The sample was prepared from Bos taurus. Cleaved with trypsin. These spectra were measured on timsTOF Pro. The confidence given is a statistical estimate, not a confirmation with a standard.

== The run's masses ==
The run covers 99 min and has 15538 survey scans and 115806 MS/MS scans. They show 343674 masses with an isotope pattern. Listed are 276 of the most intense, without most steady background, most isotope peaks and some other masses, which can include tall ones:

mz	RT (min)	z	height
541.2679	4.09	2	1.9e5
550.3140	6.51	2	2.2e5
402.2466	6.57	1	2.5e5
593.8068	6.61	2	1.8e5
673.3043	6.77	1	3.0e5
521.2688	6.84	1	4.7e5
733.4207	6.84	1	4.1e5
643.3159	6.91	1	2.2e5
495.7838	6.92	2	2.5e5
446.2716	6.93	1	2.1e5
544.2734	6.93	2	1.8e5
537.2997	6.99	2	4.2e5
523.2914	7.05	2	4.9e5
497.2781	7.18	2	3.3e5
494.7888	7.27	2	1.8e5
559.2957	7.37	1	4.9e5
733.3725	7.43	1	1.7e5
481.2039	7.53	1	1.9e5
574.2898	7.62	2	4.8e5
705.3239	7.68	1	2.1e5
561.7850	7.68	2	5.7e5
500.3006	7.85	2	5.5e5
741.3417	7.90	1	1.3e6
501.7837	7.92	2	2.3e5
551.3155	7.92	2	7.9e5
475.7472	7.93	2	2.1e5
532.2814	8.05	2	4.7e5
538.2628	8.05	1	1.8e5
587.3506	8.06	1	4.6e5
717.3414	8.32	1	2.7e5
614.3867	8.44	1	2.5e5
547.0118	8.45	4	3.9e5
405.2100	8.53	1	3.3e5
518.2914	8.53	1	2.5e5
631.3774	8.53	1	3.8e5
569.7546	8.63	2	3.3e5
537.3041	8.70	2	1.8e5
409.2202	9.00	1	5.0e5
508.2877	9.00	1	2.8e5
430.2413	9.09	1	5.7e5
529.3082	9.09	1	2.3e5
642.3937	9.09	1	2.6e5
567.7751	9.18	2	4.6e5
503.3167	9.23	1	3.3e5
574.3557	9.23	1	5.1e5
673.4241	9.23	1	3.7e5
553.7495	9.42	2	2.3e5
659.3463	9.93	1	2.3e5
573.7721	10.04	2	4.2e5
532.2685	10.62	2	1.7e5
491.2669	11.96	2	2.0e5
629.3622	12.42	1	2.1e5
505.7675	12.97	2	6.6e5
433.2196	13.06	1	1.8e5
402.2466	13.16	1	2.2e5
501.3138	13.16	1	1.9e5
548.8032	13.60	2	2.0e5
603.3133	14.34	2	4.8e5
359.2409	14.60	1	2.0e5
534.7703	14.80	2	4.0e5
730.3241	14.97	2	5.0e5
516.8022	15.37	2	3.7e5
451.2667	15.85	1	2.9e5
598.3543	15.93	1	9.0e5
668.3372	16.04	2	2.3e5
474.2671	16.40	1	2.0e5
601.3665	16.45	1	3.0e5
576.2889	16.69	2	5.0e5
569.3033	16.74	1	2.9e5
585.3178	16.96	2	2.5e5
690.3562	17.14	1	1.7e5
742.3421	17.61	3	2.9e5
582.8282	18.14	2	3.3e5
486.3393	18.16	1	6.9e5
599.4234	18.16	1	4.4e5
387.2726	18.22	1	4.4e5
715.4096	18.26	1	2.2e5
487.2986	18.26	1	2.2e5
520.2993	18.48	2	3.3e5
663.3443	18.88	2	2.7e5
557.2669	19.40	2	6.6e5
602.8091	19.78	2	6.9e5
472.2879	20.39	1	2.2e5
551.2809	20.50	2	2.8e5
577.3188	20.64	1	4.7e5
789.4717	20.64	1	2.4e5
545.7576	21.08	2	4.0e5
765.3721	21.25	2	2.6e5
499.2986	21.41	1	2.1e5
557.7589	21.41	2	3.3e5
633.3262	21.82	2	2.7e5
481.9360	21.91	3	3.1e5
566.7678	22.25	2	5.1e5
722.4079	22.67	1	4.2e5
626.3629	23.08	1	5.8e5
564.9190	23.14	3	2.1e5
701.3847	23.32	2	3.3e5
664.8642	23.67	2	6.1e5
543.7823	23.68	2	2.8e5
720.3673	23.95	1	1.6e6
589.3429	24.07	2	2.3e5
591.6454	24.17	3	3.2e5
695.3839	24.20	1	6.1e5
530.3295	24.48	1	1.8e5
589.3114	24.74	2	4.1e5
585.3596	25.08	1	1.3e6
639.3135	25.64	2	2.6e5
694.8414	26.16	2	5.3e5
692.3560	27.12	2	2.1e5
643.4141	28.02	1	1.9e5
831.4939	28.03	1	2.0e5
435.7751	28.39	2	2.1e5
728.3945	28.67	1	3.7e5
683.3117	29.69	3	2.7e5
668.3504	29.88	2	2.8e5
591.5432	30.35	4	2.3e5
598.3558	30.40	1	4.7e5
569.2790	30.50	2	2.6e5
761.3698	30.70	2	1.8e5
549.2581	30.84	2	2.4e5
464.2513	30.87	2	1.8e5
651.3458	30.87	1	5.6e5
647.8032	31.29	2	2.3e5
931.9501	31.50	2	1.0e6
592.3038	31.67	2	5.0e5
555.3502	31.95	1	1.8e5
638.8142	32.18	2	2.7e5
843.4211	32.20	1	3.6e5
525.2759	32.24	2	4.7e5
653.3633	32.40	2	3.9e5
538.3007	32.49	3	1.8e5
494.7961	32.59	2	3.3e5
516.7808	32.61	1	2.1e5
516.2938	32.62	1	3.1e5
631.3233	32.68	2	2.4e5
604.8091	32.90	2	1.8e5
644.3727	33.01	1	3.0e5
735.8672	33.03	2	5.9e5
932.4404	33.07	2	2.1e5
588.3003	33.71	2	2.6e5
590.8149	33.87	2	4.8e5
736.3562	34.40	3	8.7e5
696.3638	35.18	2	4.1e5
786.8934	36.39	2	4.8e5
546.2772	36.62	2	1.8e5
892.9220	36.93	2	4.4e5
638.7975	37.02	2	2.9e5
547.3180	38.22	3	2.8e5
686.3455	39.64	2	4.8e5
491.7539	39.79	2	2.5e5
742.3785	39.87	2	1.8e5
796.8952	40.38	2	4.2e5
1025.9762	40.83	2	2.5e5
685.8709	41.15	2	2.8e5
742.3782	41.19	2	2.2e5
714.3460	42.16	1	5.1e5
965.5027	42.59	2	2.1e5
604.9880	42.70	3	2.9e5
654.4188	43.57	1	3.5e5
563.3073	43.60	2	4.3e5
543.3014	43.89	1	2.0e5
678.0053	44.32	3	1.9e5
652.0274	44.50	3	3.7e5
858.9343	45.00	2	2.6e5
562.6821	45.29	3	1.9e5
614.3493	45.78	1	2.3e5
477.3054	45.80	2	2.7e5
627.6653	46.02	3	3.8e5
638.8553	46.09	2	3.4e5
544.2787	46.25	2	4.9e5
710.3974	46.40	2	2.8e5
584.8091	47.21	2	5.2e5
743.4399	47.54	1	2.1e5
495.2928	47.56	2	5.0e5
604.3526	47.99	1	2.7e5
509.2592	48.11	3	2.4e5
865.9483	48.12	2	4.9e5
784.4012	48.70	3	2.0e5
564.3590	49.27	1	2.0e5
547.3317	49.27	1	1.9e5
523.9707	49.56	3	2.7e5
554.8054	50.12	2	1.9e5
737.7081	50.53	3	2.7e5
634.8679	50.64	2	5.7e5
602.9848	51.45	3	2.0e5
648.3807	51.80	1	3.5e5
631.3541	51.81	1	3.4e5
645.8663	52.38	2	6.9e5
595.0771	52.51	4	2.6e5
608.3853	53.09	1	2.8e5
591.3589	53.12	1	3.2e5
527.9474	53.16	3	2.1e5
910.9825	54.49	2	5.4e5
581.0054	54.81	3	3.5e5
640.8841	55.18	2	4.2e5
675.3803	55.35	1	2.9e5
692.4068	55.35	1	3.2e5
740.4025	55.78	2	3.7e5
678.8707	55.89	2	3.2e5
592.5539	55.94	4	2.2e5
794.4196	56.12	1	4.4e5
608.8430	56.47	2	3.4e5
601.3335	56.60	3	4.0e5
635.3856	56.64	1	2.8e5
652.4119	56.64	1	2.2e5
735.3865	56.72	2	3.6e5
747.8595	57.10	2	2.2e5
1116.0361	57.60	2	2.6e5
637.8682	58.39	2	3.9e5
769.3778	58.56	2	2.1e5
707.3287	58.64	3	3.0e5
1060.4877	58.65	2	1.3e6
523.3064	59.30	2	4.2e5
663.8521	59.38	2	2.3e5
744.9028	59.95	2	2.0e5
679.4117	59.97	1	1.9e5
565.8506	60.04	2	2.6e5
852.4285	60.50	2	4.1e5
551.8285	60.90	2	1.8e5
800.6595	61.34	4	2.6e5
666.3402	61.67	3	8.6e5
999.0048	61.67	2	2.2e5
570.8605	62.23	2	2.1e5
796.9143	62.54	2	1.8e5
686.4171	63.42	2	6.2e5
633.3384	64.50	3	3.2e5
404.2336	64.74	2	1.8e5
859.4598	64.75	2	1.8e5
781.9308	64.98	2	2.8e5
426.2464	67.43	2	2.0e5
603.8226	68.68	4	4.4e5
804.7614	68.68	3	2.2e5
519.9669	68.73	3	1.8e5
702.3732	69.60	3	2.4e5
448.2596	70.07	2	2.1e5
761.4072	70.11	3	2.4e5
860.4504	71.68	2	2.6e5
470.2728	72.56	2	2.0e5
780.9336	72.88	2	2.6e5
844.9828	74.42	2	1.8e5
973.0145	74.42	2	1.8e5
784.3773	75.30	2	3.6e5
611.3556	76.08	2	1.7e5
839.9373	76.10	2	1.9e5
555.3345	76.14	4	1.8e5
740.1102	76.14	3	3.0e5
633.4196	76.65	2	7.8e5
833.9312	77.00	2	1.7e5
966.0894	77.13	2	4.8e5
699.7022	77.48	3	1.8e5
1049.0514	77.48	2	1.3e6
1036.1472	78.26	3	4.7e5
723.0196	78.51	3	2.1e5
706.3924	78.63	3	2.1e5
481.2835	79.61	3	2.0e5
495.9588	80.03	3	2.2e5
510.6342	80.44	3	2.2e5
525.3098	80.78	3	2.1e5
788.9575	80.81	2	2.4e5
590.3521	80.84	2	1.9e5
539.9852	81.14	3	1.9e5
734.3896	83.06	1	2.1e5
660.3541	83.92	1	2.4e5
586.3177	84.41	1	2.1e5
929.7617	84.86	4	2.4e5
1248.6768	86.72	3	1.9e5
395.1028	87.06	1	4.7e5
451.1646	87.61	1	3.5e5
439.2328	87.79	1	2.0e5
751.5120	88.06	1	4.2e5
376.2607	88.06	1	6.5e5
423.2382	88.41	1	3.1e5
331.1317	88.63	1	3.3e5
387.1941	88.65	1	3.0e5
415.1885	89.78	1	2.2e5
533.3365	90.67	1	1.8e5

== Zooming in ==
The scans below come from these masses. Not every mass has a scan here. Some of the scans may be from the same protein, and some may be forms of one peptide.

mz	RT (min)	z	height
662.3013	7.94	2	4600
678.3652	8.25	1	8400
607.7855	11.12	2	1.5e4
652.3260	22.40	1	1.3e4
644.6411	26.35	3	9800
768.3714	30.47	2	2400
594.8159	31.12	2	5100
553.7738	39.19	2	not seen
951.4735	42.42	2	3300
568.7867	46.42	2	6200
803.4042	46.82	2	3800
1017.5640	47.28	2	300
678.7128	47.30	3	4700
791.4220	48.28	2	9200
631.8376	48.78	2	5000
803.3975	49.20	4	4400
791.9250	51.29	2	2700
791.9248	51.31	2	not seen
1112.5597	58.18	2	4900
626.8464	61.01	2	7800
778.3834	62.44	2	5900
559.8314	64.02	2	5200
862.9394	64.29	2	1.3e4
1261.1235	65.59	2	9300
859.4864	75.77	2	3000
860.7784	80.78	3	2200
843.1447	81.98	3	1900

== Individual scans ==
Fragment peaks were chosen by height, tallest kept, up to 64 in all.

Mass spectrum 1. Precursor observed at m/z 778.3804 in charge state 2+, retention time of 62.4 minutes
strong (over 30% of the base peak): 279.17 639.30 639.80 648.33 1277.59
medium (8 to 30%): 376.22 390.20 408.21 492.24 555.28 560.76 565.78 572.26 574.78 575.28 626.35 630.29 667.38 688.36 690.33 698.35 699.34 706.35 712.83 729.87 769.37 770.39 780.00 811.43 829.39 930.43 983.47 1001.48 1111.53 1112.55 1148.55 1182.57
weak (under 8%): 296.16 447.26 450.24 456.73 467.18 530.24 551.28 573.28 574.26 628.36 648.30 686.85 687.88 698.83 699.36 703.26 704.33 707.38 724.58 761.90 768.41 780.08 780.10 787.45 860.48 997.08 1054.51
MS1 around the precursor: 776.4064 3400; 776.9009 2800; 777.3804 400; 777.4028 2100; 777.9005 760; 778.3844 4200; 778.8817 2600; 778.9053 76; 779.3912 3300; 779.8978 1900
Ions assigned: y2 (279.17), b3-H2O (296.16), y3-H2O (390.20), y3 (408.21), b8-H2O^2+ (456.73), b9-H2O^2+ (492.24), y4 (555.28), b10-H2O^2+ (565.78), b5 (572.26), b10^2+ (574.78), b10^2+ isotope (575.28), b11-H2O^2+ (630.29), b11^2+ (639.30), b11^2+ isotope (639.80), y11-H2O^2+ (648.30), b12^2+ (712.83), parent-H2O^2+ (769.37), b7 (829.39), b8 (930.43), b9-H2O (983.47), b9 (1001.48), b10 (1148.55), b11 (1277.59)
Peptide: ELAEEKETAFEFL
Certainty: almost certain

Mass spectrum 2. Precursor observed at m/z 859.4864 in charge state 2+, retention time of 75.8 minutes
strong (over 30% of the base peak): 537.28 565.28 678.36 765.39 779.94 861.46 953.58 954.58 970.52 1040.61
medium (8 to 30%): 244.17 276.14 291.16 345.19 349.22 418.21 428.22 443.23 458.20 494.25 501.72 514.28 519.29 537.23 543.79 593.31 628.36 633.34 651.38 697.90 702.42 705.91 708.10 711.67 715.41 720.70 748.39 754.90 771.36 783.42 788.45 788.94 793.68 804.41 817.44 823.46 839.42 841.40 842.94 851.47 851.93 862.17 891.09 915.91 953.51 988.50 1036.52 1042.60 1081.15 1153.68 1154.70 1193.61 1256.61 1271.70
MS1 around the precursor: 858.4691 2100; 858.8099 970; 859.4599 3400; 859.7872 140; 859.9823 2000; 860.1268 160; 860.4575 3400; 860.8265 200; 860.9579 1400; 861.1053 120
Ions assigned: b4 (418.21), a5 (537.28), b5 (565.28), b6 (678.36), y12-H2O^2+ (705.91), b7 (765.39), y13-NH3^2+ (779.94), y13^2+ (788.45), y8 (953.58), y8 isotope (954.58), y9 (1040.61), y10 (1153.68)
Peptide: AAFQFLSPLQQNLLK
Certainty: highly likely

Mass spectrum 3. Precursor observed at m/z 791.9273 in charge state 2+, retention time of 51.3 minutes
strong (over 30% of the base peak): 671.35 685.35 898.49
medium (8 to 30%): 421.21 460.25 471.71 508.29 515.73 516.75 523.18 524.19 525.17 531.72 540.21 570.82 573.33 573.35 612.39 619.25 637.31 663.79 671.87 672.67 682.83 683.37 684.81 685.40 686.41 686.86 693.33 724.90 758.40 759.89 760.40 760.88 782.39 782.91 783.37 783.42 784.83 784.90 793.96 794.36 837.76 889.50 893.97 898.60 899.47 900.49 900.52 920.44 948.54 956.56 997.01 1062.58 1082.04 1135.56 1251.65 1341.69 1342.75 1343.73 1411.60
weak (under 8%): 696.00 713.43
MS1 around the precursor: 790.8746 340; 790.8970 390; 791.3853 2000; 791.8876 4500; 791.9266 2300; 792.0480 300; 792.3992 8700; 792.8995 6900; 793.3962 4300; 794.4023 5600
Ions assigned: y4 (460.25), y5 (573.33), y13^2+ (671.35), b7 (685.35), y6 (686.41), b8 (782.39), parent-H2O^2+ (782.91), parent-NH3^2+ (783.42), y8 (898.49), b12 (1251.65), y13 (1341.69)
Peptide: LQSN(deam)GALPDILQQGK
Certainty: highly likely

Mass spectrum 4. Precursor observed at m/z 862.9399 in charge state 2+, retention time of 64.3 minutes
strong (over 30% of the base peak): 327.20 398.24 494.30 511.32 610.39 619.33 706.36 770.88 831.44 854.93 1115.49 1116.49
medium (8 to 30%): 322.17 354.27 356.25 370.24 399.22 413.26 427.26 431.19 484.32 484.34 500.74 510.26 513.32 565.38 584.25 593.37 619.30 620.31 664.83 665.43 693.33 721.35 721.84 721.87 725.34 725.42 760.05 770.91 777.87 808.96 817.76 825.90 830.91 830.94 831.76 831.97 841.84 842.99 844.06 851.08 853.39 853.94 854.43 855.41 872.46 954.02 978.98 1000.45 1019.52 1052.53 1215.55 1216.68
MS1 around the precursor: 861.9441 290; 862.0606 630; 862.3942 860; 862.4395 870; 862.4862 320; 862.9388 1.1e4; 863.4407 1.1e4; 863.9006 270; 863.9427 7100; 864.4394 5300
Ions assigned: internal LVN (327.20), b4 (398.24), b5-NH3 (494.30), b5 (511.32), b6-NH3 (593.37), b6 (610.39), y5 (619.33), y6 (706.36), y12^2+ (721.35), b7 (725.42), y13^2+ (770.88), parent-CH4SO^2+ (830.94), y7 (853.39), parent-H2O^2+ (853.94), parent-NH3^2+ (854.43), y8 (1000.45), b9 (1019.52), y9 (1115.49), y9 isotope (1116.49)
Peptide: ALVNLVDFM(ox)SPSIM(ox)R
Certainty: almost certain

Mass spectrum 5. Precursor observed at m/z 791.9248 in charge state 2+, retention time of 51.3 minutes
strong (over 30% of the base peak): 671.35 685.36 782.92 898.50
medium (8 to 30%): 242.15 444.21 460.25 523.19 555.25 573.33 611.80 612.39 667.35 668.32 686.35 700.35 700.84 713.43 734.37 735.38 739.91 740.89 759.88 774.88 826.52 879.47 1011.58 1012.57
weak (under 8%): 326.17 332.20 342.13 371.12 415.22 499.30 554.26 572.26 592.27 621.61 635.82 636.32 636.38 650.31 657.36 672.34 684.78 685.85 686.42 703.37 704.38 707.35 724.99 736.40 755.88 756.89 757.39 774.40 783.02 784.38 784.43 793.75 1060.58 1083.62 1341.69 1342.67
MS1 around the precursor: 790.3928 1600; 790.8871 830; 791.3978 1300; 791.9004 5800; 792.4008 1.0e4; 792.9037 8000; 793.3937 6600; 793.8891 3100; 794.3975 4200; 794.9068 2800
Same precursor as scan 3 and at about the same time. The peaks in common include that scan's b7, y4, y5, y6, y8, y13 and y13^2+.
Ions assigned: b2 (242.15), internal LPD (326.17), y3 (332.20), b4 (444.21), y4 (460.25), b6-H2O (554.26), b6-NH3 (555.25), b6 (572.26), y5 (573.33), a7 (657.36), b7-H2O (667.35), b7-NH3 (668.32), y13^2+ (671.35), b7 (685.36), y6 (686.42), y14^2+ (735.38), parent-H2O^2+ (782.92), y7-NH3 (784.43), y8 (898.50), y9 (1011.58), y13 (1341.69)
Peptide: LQSN(deam)GALPDILQQGK
Certainty: almost certain

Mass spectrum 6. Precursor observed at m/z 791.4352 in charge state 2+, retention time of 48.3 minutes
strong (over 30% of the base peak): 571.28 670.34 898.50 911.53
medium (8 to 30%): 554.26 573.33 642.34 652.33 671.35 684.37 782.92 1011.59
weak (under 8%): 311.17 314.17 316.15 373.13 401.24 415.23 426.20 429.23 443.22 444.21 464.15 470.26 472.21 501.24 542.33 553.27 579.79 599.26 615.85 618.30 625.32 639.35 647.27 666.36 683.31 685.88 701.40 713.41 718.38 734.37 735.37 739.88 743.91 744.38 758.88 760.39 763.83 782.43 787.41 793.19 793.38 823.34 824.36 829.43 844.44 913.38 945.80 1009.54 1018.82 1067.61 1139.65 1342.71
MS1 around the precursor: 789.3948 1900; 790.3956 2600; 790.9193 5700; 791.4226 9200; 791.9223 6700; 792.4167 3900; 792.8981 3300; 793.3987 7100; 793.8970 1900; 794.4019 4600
Against scan 5, this peptide measures about 0.98 Da lighter. The peaks in common include that scan's y5, y8 and y9. Shifted by that mass: that scan's b6 to 571.28, b7 to 684.37.
Ions assigned: b3-H2O (311.17), b4-NH3 (426.20), b4 (443.22), internal DILQ (470.26), b6-H2O (553.27), b6-NH3 (554.26), b6 (571.28), y5 (573.33), b7-H2O (666.36), b7 (684.37), parent-H2O^2+ (782.43), parent-NH3^2+ (782.92), y8 (898.50), b10 (1009.54), y9 (1011.59), y11 (1139.65)
Peptide: LQSNGALPDILQQGK
Certainty: highly likely

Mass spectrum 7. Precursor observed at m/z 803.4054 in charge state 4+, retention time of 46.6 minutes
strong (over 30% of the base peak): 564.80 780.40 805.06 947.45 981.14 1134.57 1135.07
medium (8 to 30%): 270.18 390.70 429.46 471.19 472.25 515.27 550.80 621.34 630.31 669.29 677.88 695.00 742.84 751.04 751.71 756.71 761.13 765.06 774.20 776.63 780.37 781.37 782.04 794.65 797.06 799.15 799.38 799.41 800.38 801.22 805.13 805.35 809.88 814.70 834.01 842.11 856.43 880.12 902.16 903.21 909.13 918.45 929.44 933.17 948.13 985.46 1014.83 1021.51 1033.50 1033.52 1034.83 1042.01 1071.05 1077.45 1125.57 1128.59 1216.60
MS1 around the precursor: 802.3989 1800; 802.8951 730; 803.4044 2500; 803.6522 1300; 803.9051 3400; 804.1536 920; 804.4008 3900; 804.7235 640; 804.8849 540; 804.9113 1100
Ions assigned: b3 (270.18), y7^2+ (390.70), b10^2+ (515.27), b11^2+ (564.80), b12^2+ (621.34), y11^2+ (630.31), b13^2+ (677.88), y18^3+ (695.00), b21^3+ (756.71), y7 (780.40), parent-NH3^4+ (799.15), y14^2+ (799.38), y23^3+ (880.12), y24^3+ (918.45), y25^3+ (947.45), y26^3+ (981.14), y17^2+ (985.46), y18-NH3^2+ (1033.50), y18^2+ (1042.01), b21-H2O^2+ (1125.57), b11 (1128.59), b21^2+ (1134.57), b21^2+ isotope (1135.07)
Peptide: LGVTSDDVKNVIIW(ox)GNHSSTQYPDVNHAK
Certainty: less likely

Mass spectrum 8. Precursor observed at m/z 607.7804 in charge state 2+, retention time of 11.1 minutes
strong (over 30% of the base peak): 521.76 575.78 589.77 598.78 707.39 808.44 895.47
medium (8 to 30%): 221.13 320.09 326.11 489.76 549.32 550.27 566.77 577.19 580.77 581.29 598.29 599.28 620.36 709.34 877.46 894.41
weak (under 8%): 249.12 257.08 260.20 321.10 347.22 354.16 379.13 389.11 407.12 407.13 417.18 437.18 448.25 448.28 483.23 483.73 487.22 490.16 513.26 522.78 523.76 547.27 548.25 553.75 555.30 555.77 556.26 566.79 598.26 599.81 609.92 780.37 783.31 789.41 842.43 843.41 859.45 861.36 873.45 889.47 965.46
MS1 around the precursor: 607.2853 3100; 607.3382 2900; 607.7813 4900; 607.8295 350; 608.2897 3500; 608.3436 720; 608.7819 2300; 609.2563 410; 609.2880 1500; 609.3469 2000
Ions assigned: y2 (260.20), b3 (320.09), y3 (347.22), a4 (379.13), b4-H2O (389.11), b4 (407.12), y4 (448.28), y10-CH4SO^2+ (489.76), b5-H2O (490.16), y10^2+ (521.76), y5 (549.32), y11^2+ (550.27), parent-CH4SO^2+ (575.78), b6-H2O (577.19), parent-H2O^2+ (598.78), y6 (620.36), y7 (707.39), y8 (808.44), y9-H2O (877.46), y9 (895.47)
Peptide: DGM(ox)STSATTSLK
Certainty: almost certain

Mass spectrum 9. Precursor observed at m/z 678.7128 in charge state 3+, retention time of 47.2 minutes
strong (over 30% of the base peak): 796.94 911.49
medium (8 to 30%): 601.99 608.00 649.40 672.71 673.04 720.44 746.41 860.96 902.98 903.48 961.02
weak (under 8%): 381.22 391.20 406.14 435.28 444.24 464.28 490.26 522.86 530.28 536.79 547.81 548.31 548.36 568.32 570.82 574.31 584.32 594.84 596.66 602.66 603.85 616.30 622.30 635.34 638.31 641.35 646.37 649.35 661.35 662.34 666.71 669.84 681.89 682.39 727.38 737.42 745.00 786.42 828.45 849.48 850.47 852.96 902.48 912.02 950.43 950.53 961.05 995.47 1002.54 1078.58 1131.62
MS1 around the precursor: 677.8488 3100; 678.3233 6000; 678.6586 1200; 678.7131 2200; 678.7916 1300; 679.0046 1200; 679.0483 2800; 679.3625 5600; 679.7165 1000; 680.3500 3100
Ions assigned: y4 (548.36), y15^3+ (574.31), b11-H2O^2+ (584.32), y10-H2O^2+ (594.84), y10^2+ (603.85), y16^3+ (608.00), y5 (649.40), parent-H2O^3+ (672.71), parent-NH3^3+ (673.04), y12^2+ (681.89), y12^2+ isotope (682.39), y6 (720.44), y13-H2O^2+ (737.42), y13^2+ (746.41), y14^2+ (796.94), b8 (828.45), y7 (849.48), y15^2+ (860.96), y16-H2O^2+ (902.48), y16-NH3^2+ (902.98), y16-NH3^2+ isotope (903.48), y16^2+ (911.49), y8 (950.53), y17^2+ (961.02), y9 (1078.58)
Peptide: LVTQTEGVKQTEATLLFR
Certainty: almost certain

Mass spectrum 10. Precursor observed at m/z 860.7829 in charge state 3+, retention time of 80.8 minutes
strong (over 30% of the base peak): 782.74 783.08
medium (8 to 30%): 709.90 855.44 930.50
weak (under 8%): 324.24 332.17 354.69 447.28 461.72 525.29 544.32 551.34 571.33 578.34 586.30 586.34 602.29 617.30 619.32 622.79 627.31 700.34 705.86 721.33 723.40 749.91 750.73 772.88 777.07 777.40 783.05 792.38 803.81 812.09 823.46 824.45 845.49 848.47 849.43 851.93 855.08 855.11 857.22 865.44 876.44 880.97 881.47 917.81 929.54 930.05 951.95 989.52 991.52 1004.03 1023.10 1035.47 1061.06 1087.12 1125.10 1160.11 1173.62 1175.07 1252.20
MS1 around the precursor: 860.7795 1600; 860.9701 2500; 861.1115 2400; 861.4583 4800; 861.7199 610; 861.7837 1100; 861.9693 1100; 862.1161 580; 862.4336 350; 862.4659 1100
Ions assigned: y6^2+ (354.69), y9^2+ (525.29), y5 (571.33), y13^2+ (709.90), b6 (721.33), y21^3+ (782.74), y21^3+ isotope (783.08), y15^2+ (823.46), parent-NH3^3+ (855.11), parent-NH3^3+ isotope (855.44), y16^2+ (880.97), y16^2+ isotope (881.47), y17^2+ (930.50), y18^2+ (1004.03), y19^2+ (1061.06), y20^2+ (1125.10), y21^2+ (1173.62)
Peptide: FSPQNFVDNIGQALDILHAEVPR
Certainty: almost certain

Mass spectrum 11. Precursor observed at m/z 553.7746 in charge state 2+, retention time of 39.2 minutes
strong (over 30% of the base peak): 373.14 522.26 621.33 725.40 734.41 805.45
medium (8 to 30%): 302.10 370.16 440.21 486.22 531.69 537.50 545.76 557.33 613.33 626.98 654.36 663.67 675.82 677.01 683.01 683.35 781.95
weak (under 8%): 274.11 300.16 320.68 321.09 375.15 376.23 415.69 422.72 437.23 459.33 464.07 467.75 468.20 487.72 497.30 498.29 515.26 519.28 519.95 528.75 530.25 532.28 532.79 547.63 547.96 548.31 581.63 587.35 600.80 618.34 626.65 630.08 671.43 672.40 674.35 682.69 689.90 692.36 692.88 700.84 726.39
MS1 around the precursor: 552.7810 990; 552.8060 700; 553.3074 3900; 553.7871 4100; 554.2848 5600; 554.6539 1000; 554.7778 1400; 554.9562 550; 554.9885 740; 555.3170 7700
Ions assigned: b3 (302.10), b4 (373.14), y8^2+ (467.75), b5-H2O (468.20), b5 (486.22), y4 (522.26), y5-CH4SO (557.33), y5 (621.33), y6 (734.41), y7 (805.45)
Peptide: DGEALVDM(ox)LK
Certainty: almost certain

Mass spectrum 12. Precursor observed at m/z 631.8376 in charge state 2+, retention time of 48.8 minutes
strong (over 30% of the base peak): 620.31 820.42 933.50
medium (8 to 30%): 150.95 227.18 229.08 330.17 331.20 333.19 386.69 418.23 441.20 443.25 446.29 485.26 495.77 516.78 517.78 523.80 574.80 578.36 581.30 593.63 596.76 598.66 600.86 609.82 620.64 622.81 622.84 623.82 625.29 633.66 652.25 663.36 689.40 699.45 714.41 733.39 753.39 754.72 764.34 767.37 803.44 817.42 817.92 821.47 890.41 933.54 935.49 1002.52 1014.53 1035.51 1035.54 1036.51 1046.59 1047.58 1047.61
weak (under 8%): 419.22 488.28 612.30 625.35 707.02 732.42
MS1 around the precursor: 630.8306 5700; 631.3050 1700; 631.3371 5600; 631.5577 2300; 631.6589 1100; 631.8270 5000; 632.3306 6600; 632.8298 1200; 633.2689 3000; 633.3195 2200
Ions assigned: b3 (330.17), y3 (331.20), y4 (418.23), b4 (443.25), y9^2+ (523.80), y5 (620.31), parent-H2O^2+ (622.84), b6-H2O (625.35), y6 (733.39), y7 (820.42), y8 (933.50), y9 (1046.59), y9 isotope (1047.58)
Peptide: SEILSLW(ox)SPSK
Certainty: highly likely

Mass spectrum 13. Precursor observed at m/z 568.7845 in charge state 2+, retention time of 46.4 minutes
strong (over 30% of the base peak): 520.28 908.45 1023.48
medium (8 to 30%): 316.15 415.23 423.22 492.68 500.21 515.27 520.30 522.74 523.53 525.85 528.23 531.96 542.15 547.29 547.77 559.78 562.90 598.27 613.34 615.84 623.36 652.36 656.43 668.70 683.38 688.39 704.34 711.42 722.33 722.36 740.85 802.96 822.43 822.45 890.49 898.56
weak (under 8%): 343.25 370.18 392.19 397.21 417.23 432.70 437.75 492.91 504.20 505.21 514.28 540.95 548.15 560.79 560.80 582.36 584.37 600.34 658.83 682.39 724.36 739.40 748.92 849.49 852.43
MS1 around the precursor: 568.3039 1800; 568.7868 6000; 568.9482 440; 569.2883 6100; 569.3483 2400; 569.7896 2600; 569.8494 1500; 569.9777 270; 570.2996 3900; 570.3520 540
Ions assigned: b3 (316.15), b4-H2O (397.21), b4 (415.23), y3 (423.22), y4 (520.28), parent-H2O^2+ (559.78), y5-H2O (704.34), y5 (722.36), y7 (908.45), y8 (1023.48)
Peptide: IDSVW(ox)PFEK
Certainty: more likely than not

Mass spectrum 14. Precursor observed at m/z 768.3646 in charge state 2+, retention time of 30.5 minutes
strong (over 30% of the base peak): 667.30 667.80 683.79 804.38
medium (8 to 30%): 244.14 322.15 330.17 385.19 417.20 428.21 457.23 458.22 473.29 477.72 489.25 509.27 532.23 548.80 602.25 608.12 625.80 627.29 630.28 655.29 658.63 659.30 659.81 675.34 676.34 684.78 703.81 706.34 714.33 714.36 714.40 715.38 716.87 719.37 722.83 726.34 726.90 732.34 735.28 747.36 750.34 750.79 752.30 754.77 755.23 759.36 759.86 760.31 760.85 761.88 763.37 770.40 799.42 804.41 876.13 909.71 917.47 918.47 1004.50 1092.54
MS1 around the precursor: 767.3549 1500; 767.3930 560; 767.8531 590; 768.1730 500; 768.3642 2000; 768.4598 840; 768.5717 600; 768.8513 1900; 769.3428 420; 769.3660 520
Ions assigned: b3 (330.17), y4 (473.29), b5 (532.23), y12-H2O^2+ (659.30), y12-H2O^2+ isotope (659.81), y6 (675.34), b7-H2O (714.33), b7 (732.34), parent-H2O^2+ (759.36), parent-NH3^2+ (759.86), y7 (804.38), y8 (917.47), y9 (1004.50)
Peptide: SLEDSSIEDSGQLR
Certainty: highly likely

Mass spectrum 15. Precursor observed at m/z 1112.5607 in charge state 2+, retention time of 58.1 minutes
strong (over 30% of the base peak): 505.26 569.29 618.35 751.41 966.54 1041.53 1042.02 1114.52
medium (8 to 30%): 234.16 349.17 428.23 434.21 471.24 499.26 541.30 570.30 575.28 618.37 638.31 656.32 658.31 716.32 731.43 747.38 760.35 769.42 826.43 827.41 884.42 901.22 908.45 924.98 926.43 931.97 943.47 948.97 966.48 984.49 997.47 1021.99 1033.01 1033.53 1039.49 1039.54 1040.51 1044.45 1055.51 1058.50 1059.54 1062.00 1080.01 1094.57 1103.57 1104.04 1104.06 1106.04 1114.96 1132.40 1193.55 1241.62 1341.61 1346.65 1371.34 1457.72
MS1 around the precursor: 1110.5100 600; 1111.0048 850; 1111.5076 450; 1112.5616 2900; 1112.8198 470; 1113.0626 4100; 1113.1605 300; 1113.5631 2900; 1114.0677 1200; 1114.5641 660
Ions assigned: y3 (349.17), internal AYQA (434.21), y5 (505.26), a6 (541.30), b6 (569.29), y6 (618.35), b7-H2O (638.31), b7 (656.32), y7 (731.43), b8-H2O (751.41), b8 (769.42), b9 (826.43), b11-H2O (966.48), b11 (984.49), y20-NH3^2+ (1033.01), y20^2+ (1041.53), y20^2+ isotope (1042.02), y10-H2O (1059.54), parent-H2O^2+ (1103.57), parent-NH3^2+ (1104.06), b14 (1346.65)
Peptide: AAPTEVSLGSAYQAM(ox)ILGVDSK
Certainty: almost certain

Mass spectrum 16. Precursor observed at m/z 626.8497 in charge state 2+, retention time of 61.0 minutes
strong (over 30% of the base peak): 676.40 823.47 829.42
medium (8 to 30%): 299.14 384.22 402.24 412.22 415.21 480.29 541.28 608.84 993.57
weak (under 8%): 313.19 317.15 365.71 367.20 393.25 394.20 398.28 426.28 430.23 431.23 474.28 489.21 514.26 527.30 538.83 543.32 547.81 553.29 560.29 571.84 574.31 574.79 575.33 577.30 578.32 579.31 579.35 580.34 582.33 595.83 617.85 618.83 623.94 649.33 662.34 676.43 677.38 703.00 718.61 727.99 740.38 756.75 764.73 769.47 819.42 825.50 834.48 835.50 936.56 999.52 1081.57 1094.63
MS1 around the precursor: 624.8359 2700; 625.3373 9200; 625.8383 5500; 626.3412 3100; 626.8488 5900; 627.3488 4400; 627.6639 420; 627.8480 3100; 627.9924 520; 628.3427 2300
Ions assigned: b4-H2O (299.14), b4 (317.15), y3 (393.25), b5-H2O (412.22), b5 (430.23), internal FPVS (431.23), y4 (480.29), y10^2+ (547.81), b6 (577.30), y5 (579.35), parent-H2O^2+ (617.85), y6 (676.40), y7 (823.47), y8 (936.56), y9 (993.57), y10 (1094.63)
Peptide: GTTGIFPVSFVK
Certainty: almost certain

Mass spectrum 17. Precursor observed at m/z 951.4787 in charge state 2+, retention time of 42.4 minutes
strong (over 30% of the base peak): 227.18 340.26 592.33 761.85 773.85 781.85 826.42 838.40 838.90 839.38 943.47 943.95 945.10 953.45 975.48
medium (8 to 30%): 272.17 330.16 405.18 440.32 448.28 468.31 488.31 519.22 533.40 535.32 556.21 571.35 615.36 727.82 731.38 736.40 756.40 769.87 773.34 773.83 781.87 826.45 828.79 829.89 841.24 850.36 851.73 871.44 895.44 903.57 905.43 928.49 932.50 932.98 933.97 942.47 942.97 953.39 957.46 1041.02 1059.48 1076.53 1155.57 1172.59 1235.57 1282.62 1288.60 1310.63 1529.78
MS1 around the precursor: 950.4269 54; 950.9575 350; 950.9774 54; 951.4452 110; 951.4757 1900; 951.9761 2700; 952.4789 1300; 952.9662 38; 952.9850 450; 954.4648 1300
Ions assigned: b3 (340.26), a4 (440.32), y4 (448.28), b4 (468.31), y5 (535.32), y6 (592.33), b5 (615.36), y15-NH3^2+ (773.34), y15-NH3^2+ isotope (773.85), y15^2+ (781.85), y8 (826.42), y16-NH3^2+ (829.89), y16^2+ (838.40), y16^2+ isotope (838.90), parent-H2O^2+ (942.47), parent-NH3^2+ (942.97), parent-NH3^2+ isotope (943.47), b9-H2O (957.46), b9 (975.48), b10 (1076.53), y12-NH3 (1155.57), y12 (1172.59), b12 (1310.63)
Peptide: LLLQM(ox)DSSATAYGSTISK
Certainty: almost certain

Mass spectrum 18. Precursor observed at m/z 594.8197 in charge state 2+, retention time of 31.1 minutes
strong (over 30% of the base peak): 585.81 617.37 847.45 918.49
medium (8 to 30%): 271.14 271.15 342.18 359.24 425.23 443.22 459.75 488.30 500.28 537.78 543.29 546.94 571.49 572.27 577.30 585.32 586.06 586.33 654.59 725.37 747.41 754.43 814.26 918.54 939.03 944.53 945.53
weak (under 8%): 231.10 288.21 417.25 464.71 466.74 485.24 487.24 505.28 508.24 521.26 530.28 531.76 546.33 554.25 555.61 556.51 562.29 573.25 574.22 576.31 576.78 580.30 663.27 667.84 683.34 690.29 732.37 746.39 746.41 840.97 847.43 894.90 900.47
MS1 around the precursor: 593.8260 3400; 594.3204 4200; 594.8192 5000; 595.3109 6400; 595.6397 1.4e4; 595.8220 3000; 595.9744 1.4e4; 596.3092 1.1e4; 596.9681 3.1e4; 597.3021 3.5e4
Ions assigned: b3 (271.14), b4 (342.18), y3 (417.25), b5 (443.22), y8^2+ (459.75), y9-H2O^2+ (500.28), b6-H2O (554.25), b6 (572.27), parent-H2O^2+ (585.81), y5 (617.37), y6 (746.41), y7 (847.45), y8-H2O (900.47), y8 (918.49)
Peptide: GNVATEISIER
Certainty: highly likely

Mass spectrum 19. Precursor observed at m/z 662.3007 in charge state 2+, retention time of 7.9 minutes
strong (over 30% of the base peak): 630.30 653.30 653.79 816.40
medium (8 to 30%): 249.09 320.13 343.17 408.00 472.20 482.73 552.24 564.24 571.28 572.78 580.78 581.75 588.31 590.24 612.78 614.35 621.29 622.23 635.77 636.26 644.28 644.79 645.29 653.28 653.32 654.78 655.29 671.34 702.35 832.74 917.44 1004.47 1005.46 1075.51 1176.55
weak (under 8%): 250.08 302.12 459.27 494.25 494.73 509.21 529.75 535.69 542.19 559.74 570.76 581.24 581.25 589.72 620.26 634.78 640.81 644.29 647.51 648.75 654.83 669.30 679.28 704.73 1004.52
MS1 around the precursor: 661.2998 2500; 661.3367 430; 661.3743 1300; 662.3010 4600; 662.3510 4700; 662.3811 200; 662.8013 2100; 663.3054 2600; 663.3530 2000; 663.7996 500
Ions assigned: b2 (249.09), b3-H2O (302.12), b3 (320.13), y6-NH3^2+ (343.17), y4 (459.27), y10-NH3^2+ (529.75), y5-NH3 (571.28), y5 (588.31), parent-CH4SO^2+ (630.30), parent-H2O^2+ (653.30), parent-NH3^2+ (653.79), y6 (702.35), y7 (816.40), y8 (917.44), y9 (1004.47), y10 (1075.51), y11 (1176.55)
Peptide: M(ox)TASTNNEGNLR
Certainty: almost certain

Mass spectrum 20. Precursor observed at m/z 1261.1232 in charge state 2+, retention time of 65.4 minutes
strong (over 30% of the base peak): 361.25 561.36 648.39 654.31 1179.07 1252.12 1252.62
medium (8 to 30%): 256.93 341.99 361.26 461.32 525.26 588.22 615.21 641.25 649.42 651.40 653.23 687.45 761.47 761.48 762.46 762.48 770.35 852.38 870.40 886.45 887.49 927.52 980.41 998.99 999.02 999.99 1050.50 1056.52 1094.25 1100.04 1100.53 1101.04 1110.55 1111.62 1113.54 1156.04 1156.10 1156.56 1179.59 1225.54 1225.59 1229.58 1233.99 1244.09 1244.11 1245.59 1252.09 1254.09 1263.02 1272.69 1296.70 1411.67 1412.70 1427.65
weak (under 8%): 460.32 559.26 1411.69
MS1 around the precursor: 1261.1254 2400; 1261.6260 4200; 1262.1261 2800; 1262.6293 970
Ions assigned: none
Peptide: no confident match

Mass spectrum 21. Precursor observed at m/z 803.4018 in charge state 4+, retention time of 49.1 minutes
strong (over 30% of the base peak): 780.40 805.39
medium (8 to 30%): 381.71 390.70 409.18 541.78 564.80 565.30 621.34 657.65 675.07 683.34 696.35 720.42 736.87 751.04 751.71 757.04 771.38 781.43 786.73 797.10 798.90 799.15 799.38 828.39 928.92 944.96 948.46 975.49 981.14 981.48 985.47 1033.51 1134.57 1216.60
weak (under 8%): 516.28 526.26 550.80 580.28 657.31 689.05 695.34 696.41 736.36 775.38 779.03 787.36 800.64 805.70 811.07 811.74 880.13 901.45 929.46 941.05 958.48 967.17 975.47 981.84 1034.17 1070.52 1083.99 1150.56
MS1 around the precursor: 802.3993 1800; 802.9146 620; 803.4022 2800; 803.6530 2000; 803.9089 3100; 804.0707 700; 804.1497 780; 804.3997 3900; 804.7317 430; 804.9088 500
Ions assigned: y7^2+ (390.70), b11^2+ (564.80), b11^2+ isotope (565.30), b12^2+ (621.34), y17^3+ (657.31), y17^3+ isotope (657.65), y6 (683.34), y7 (780.40), parent-H2O^4+ (798.90), parent-NH3^4+ (799.15), y14^2+ (799.38), b22^3+ (811.07), y16^2+ (928.92), y26^3+ (981.14), y26^3+ isotope (981.48), y17^2+ (985.47), y18-NH3^2+ (1033.51), b20^2+ (1070.52), b21^2+ (1134.57)
Peptide: LGVTSDDVKNVIIW(ox)GNHSSTQYPDVNHAK
Certainty: less likely

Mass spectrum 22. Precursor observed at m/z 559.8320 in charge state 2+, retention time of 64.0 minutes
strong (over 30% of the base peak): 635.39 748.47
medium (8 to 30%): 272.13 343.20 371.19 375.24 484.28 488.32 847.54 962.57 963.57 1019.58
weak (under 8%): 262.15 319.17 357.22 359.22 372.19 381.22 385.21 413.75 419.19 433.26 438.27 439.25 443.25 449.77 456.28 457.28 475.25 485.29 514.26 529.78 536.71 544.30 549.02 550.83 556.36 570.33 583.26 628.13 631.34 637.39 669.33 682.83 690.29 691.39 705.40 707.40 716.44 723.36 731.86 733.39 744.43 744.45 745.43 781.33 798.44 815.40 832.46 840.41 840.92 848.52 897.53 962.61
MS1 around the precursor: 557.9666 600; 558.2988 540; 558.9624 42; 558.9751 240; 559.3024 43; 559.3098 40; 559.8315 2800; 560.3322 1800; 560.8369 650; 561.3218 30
Ions assigned: y2 (262.15), b3 (272.13), a4 (343.20), b4 (371.19), y3 (375.24), internal GDVI (385.21), a5 (456.28), b5 (484.28), y4 (488.32), parent-H2O^2+ (550.83), b6 (631.34), y5 (635.39), a7 (716.44), b7 (744.43), y6 (748.47), y7 (847.54), y8 (962.57), y8 isotope (963.57), y9 (1019.58)
Peptide: VGDVIFLLSR
Certainty: almost certain

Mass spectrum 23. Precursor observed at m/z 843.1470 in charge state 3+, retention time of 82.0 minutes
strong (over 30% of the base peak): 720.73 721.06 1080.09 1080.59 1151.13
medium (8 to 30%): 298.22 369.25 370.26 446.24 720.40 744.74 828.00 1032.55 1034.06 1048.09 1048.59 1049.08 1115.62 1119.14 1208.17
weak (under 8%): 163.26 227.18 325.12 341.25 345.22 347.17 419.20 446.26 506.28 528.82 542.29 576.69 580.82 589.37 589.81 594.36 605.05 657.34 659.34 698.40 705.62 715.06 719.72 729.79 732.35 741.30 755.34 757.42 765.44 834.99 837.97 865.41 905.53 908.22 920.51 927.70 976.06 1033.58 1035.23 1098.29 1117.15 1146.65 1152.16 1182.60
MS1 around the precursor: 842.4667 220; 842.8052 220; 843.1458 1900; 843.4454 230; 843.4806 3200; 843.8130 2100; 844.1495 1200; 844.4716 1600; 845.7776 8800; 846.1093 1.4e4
Ions assigned: b2 (227.18), b3 (298.22), b4 (369.25), y19^2+ (1080.09), y19^2+ isotope (1080.59), y20^2+ (1115.62), y21-CH4SO^2+ (1119.14), y21^2+ (1151.13)
Peptide: ILAAPVELALVIM(ox)KDLSQNFPTK
Certainty: about even

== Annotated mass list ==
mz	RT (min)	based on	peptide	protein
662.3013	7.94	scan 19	M(ox)TASTNNEGNLR	APOB
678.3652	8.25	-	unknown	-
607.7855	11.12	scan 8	DGM(ox)STSATTSLK	APOB
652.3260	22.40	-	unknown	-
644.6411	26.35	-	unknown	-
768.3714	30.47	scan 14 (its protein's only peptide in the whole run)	SLEDSSIEDSGQLR	FER1L6 (rests on one peptide)
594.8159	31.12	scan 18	GNVATEISIER	APOB
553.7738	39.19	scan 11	DGEALVDM(ox)LK	APOB
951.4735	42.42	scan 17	LLLQM(ox)DSSATAYGSTISK	APOB
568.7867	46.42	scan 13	IDSVW(ox)PFEK (uncertain)	VAT1, if the peptide is right
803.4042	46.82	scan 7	LGVTSDDVKNVIIW(ox)GNHSSTQYPDVNHAK (only a guess)	MDH1, if the peptide is right
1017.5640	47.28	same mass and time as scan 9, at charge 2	LVTQTEGVKQTEATLLFR	APOB
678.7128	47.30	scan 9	LVTQTEGVKQTEATLLFR	APOB
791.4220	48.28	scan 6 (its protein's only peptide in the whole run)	LQSNGALPDILQQGK	CELA2A (rests on one peptide)
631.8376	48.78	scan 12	SEILSLW(ox)SPSK	APOB
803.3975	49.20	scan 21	LGVTSDDVKNVIIW(ox)GNHSSTQYPDVNHAK (only a guess)	MDH1, if the peptide is right
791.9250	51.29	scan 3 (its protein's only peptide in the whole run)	LQSN(deam)GALPDILQQGK	CELA2A (rests on one peptide)
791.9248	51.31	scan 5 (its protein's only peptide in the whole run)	LQSN(deam)GALPDILQQGK	CELA2A (rests on one peptide)
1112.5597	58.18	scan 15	AAPTEVSLGSAYQAM(ox)ILGVDSK	APOB
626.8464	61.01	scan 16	GTTGIFPVSFVK	NCF4
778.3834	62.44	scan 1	ELAEEKETAFEFL	MDH1
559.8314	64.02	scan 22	VGDVIFLLSR	NCF4
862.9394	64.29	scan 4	ALVNLVDFM(ox)SPSIM(ox)R	PLB1
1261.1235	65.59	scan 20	unknown	-
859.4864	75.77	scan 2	AAFQFLSPLQQNLLK	UGGT1
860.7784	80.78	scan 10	FSPQNFVDNIGQALDILHAEVPR	PLB1
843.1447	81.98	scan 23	ILAAPVELALVIM(ox)KDLSQNFPTK (uncertain)	UGGT1, if the peptide is right

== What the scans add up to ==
- Scans 4 and 10: 2 peptides of Phospholipase B1, membrane-associated (PLB1, A0A3Q1LV96). These scans cover residues 528-550 and 898-912 of its 1461 residues.
- Scans 8, 9, 11, 12, 15, 17, 18 and 19: 8 peptides of Apolipoprotein B (APOB, E1BNR0). These scans cover residues 194-204, 1022-1049, 1132-1160, 1647-1658, 1700-1721 and 3037-3048 of its 4567 residues.
- Scans 16 and 22: 2 peptides of Neutrophil cytosolic factor 4 (NCF4, A0A3S5ZPS2). These scans cover residues 193-202 and 214-225 of its 339 residues.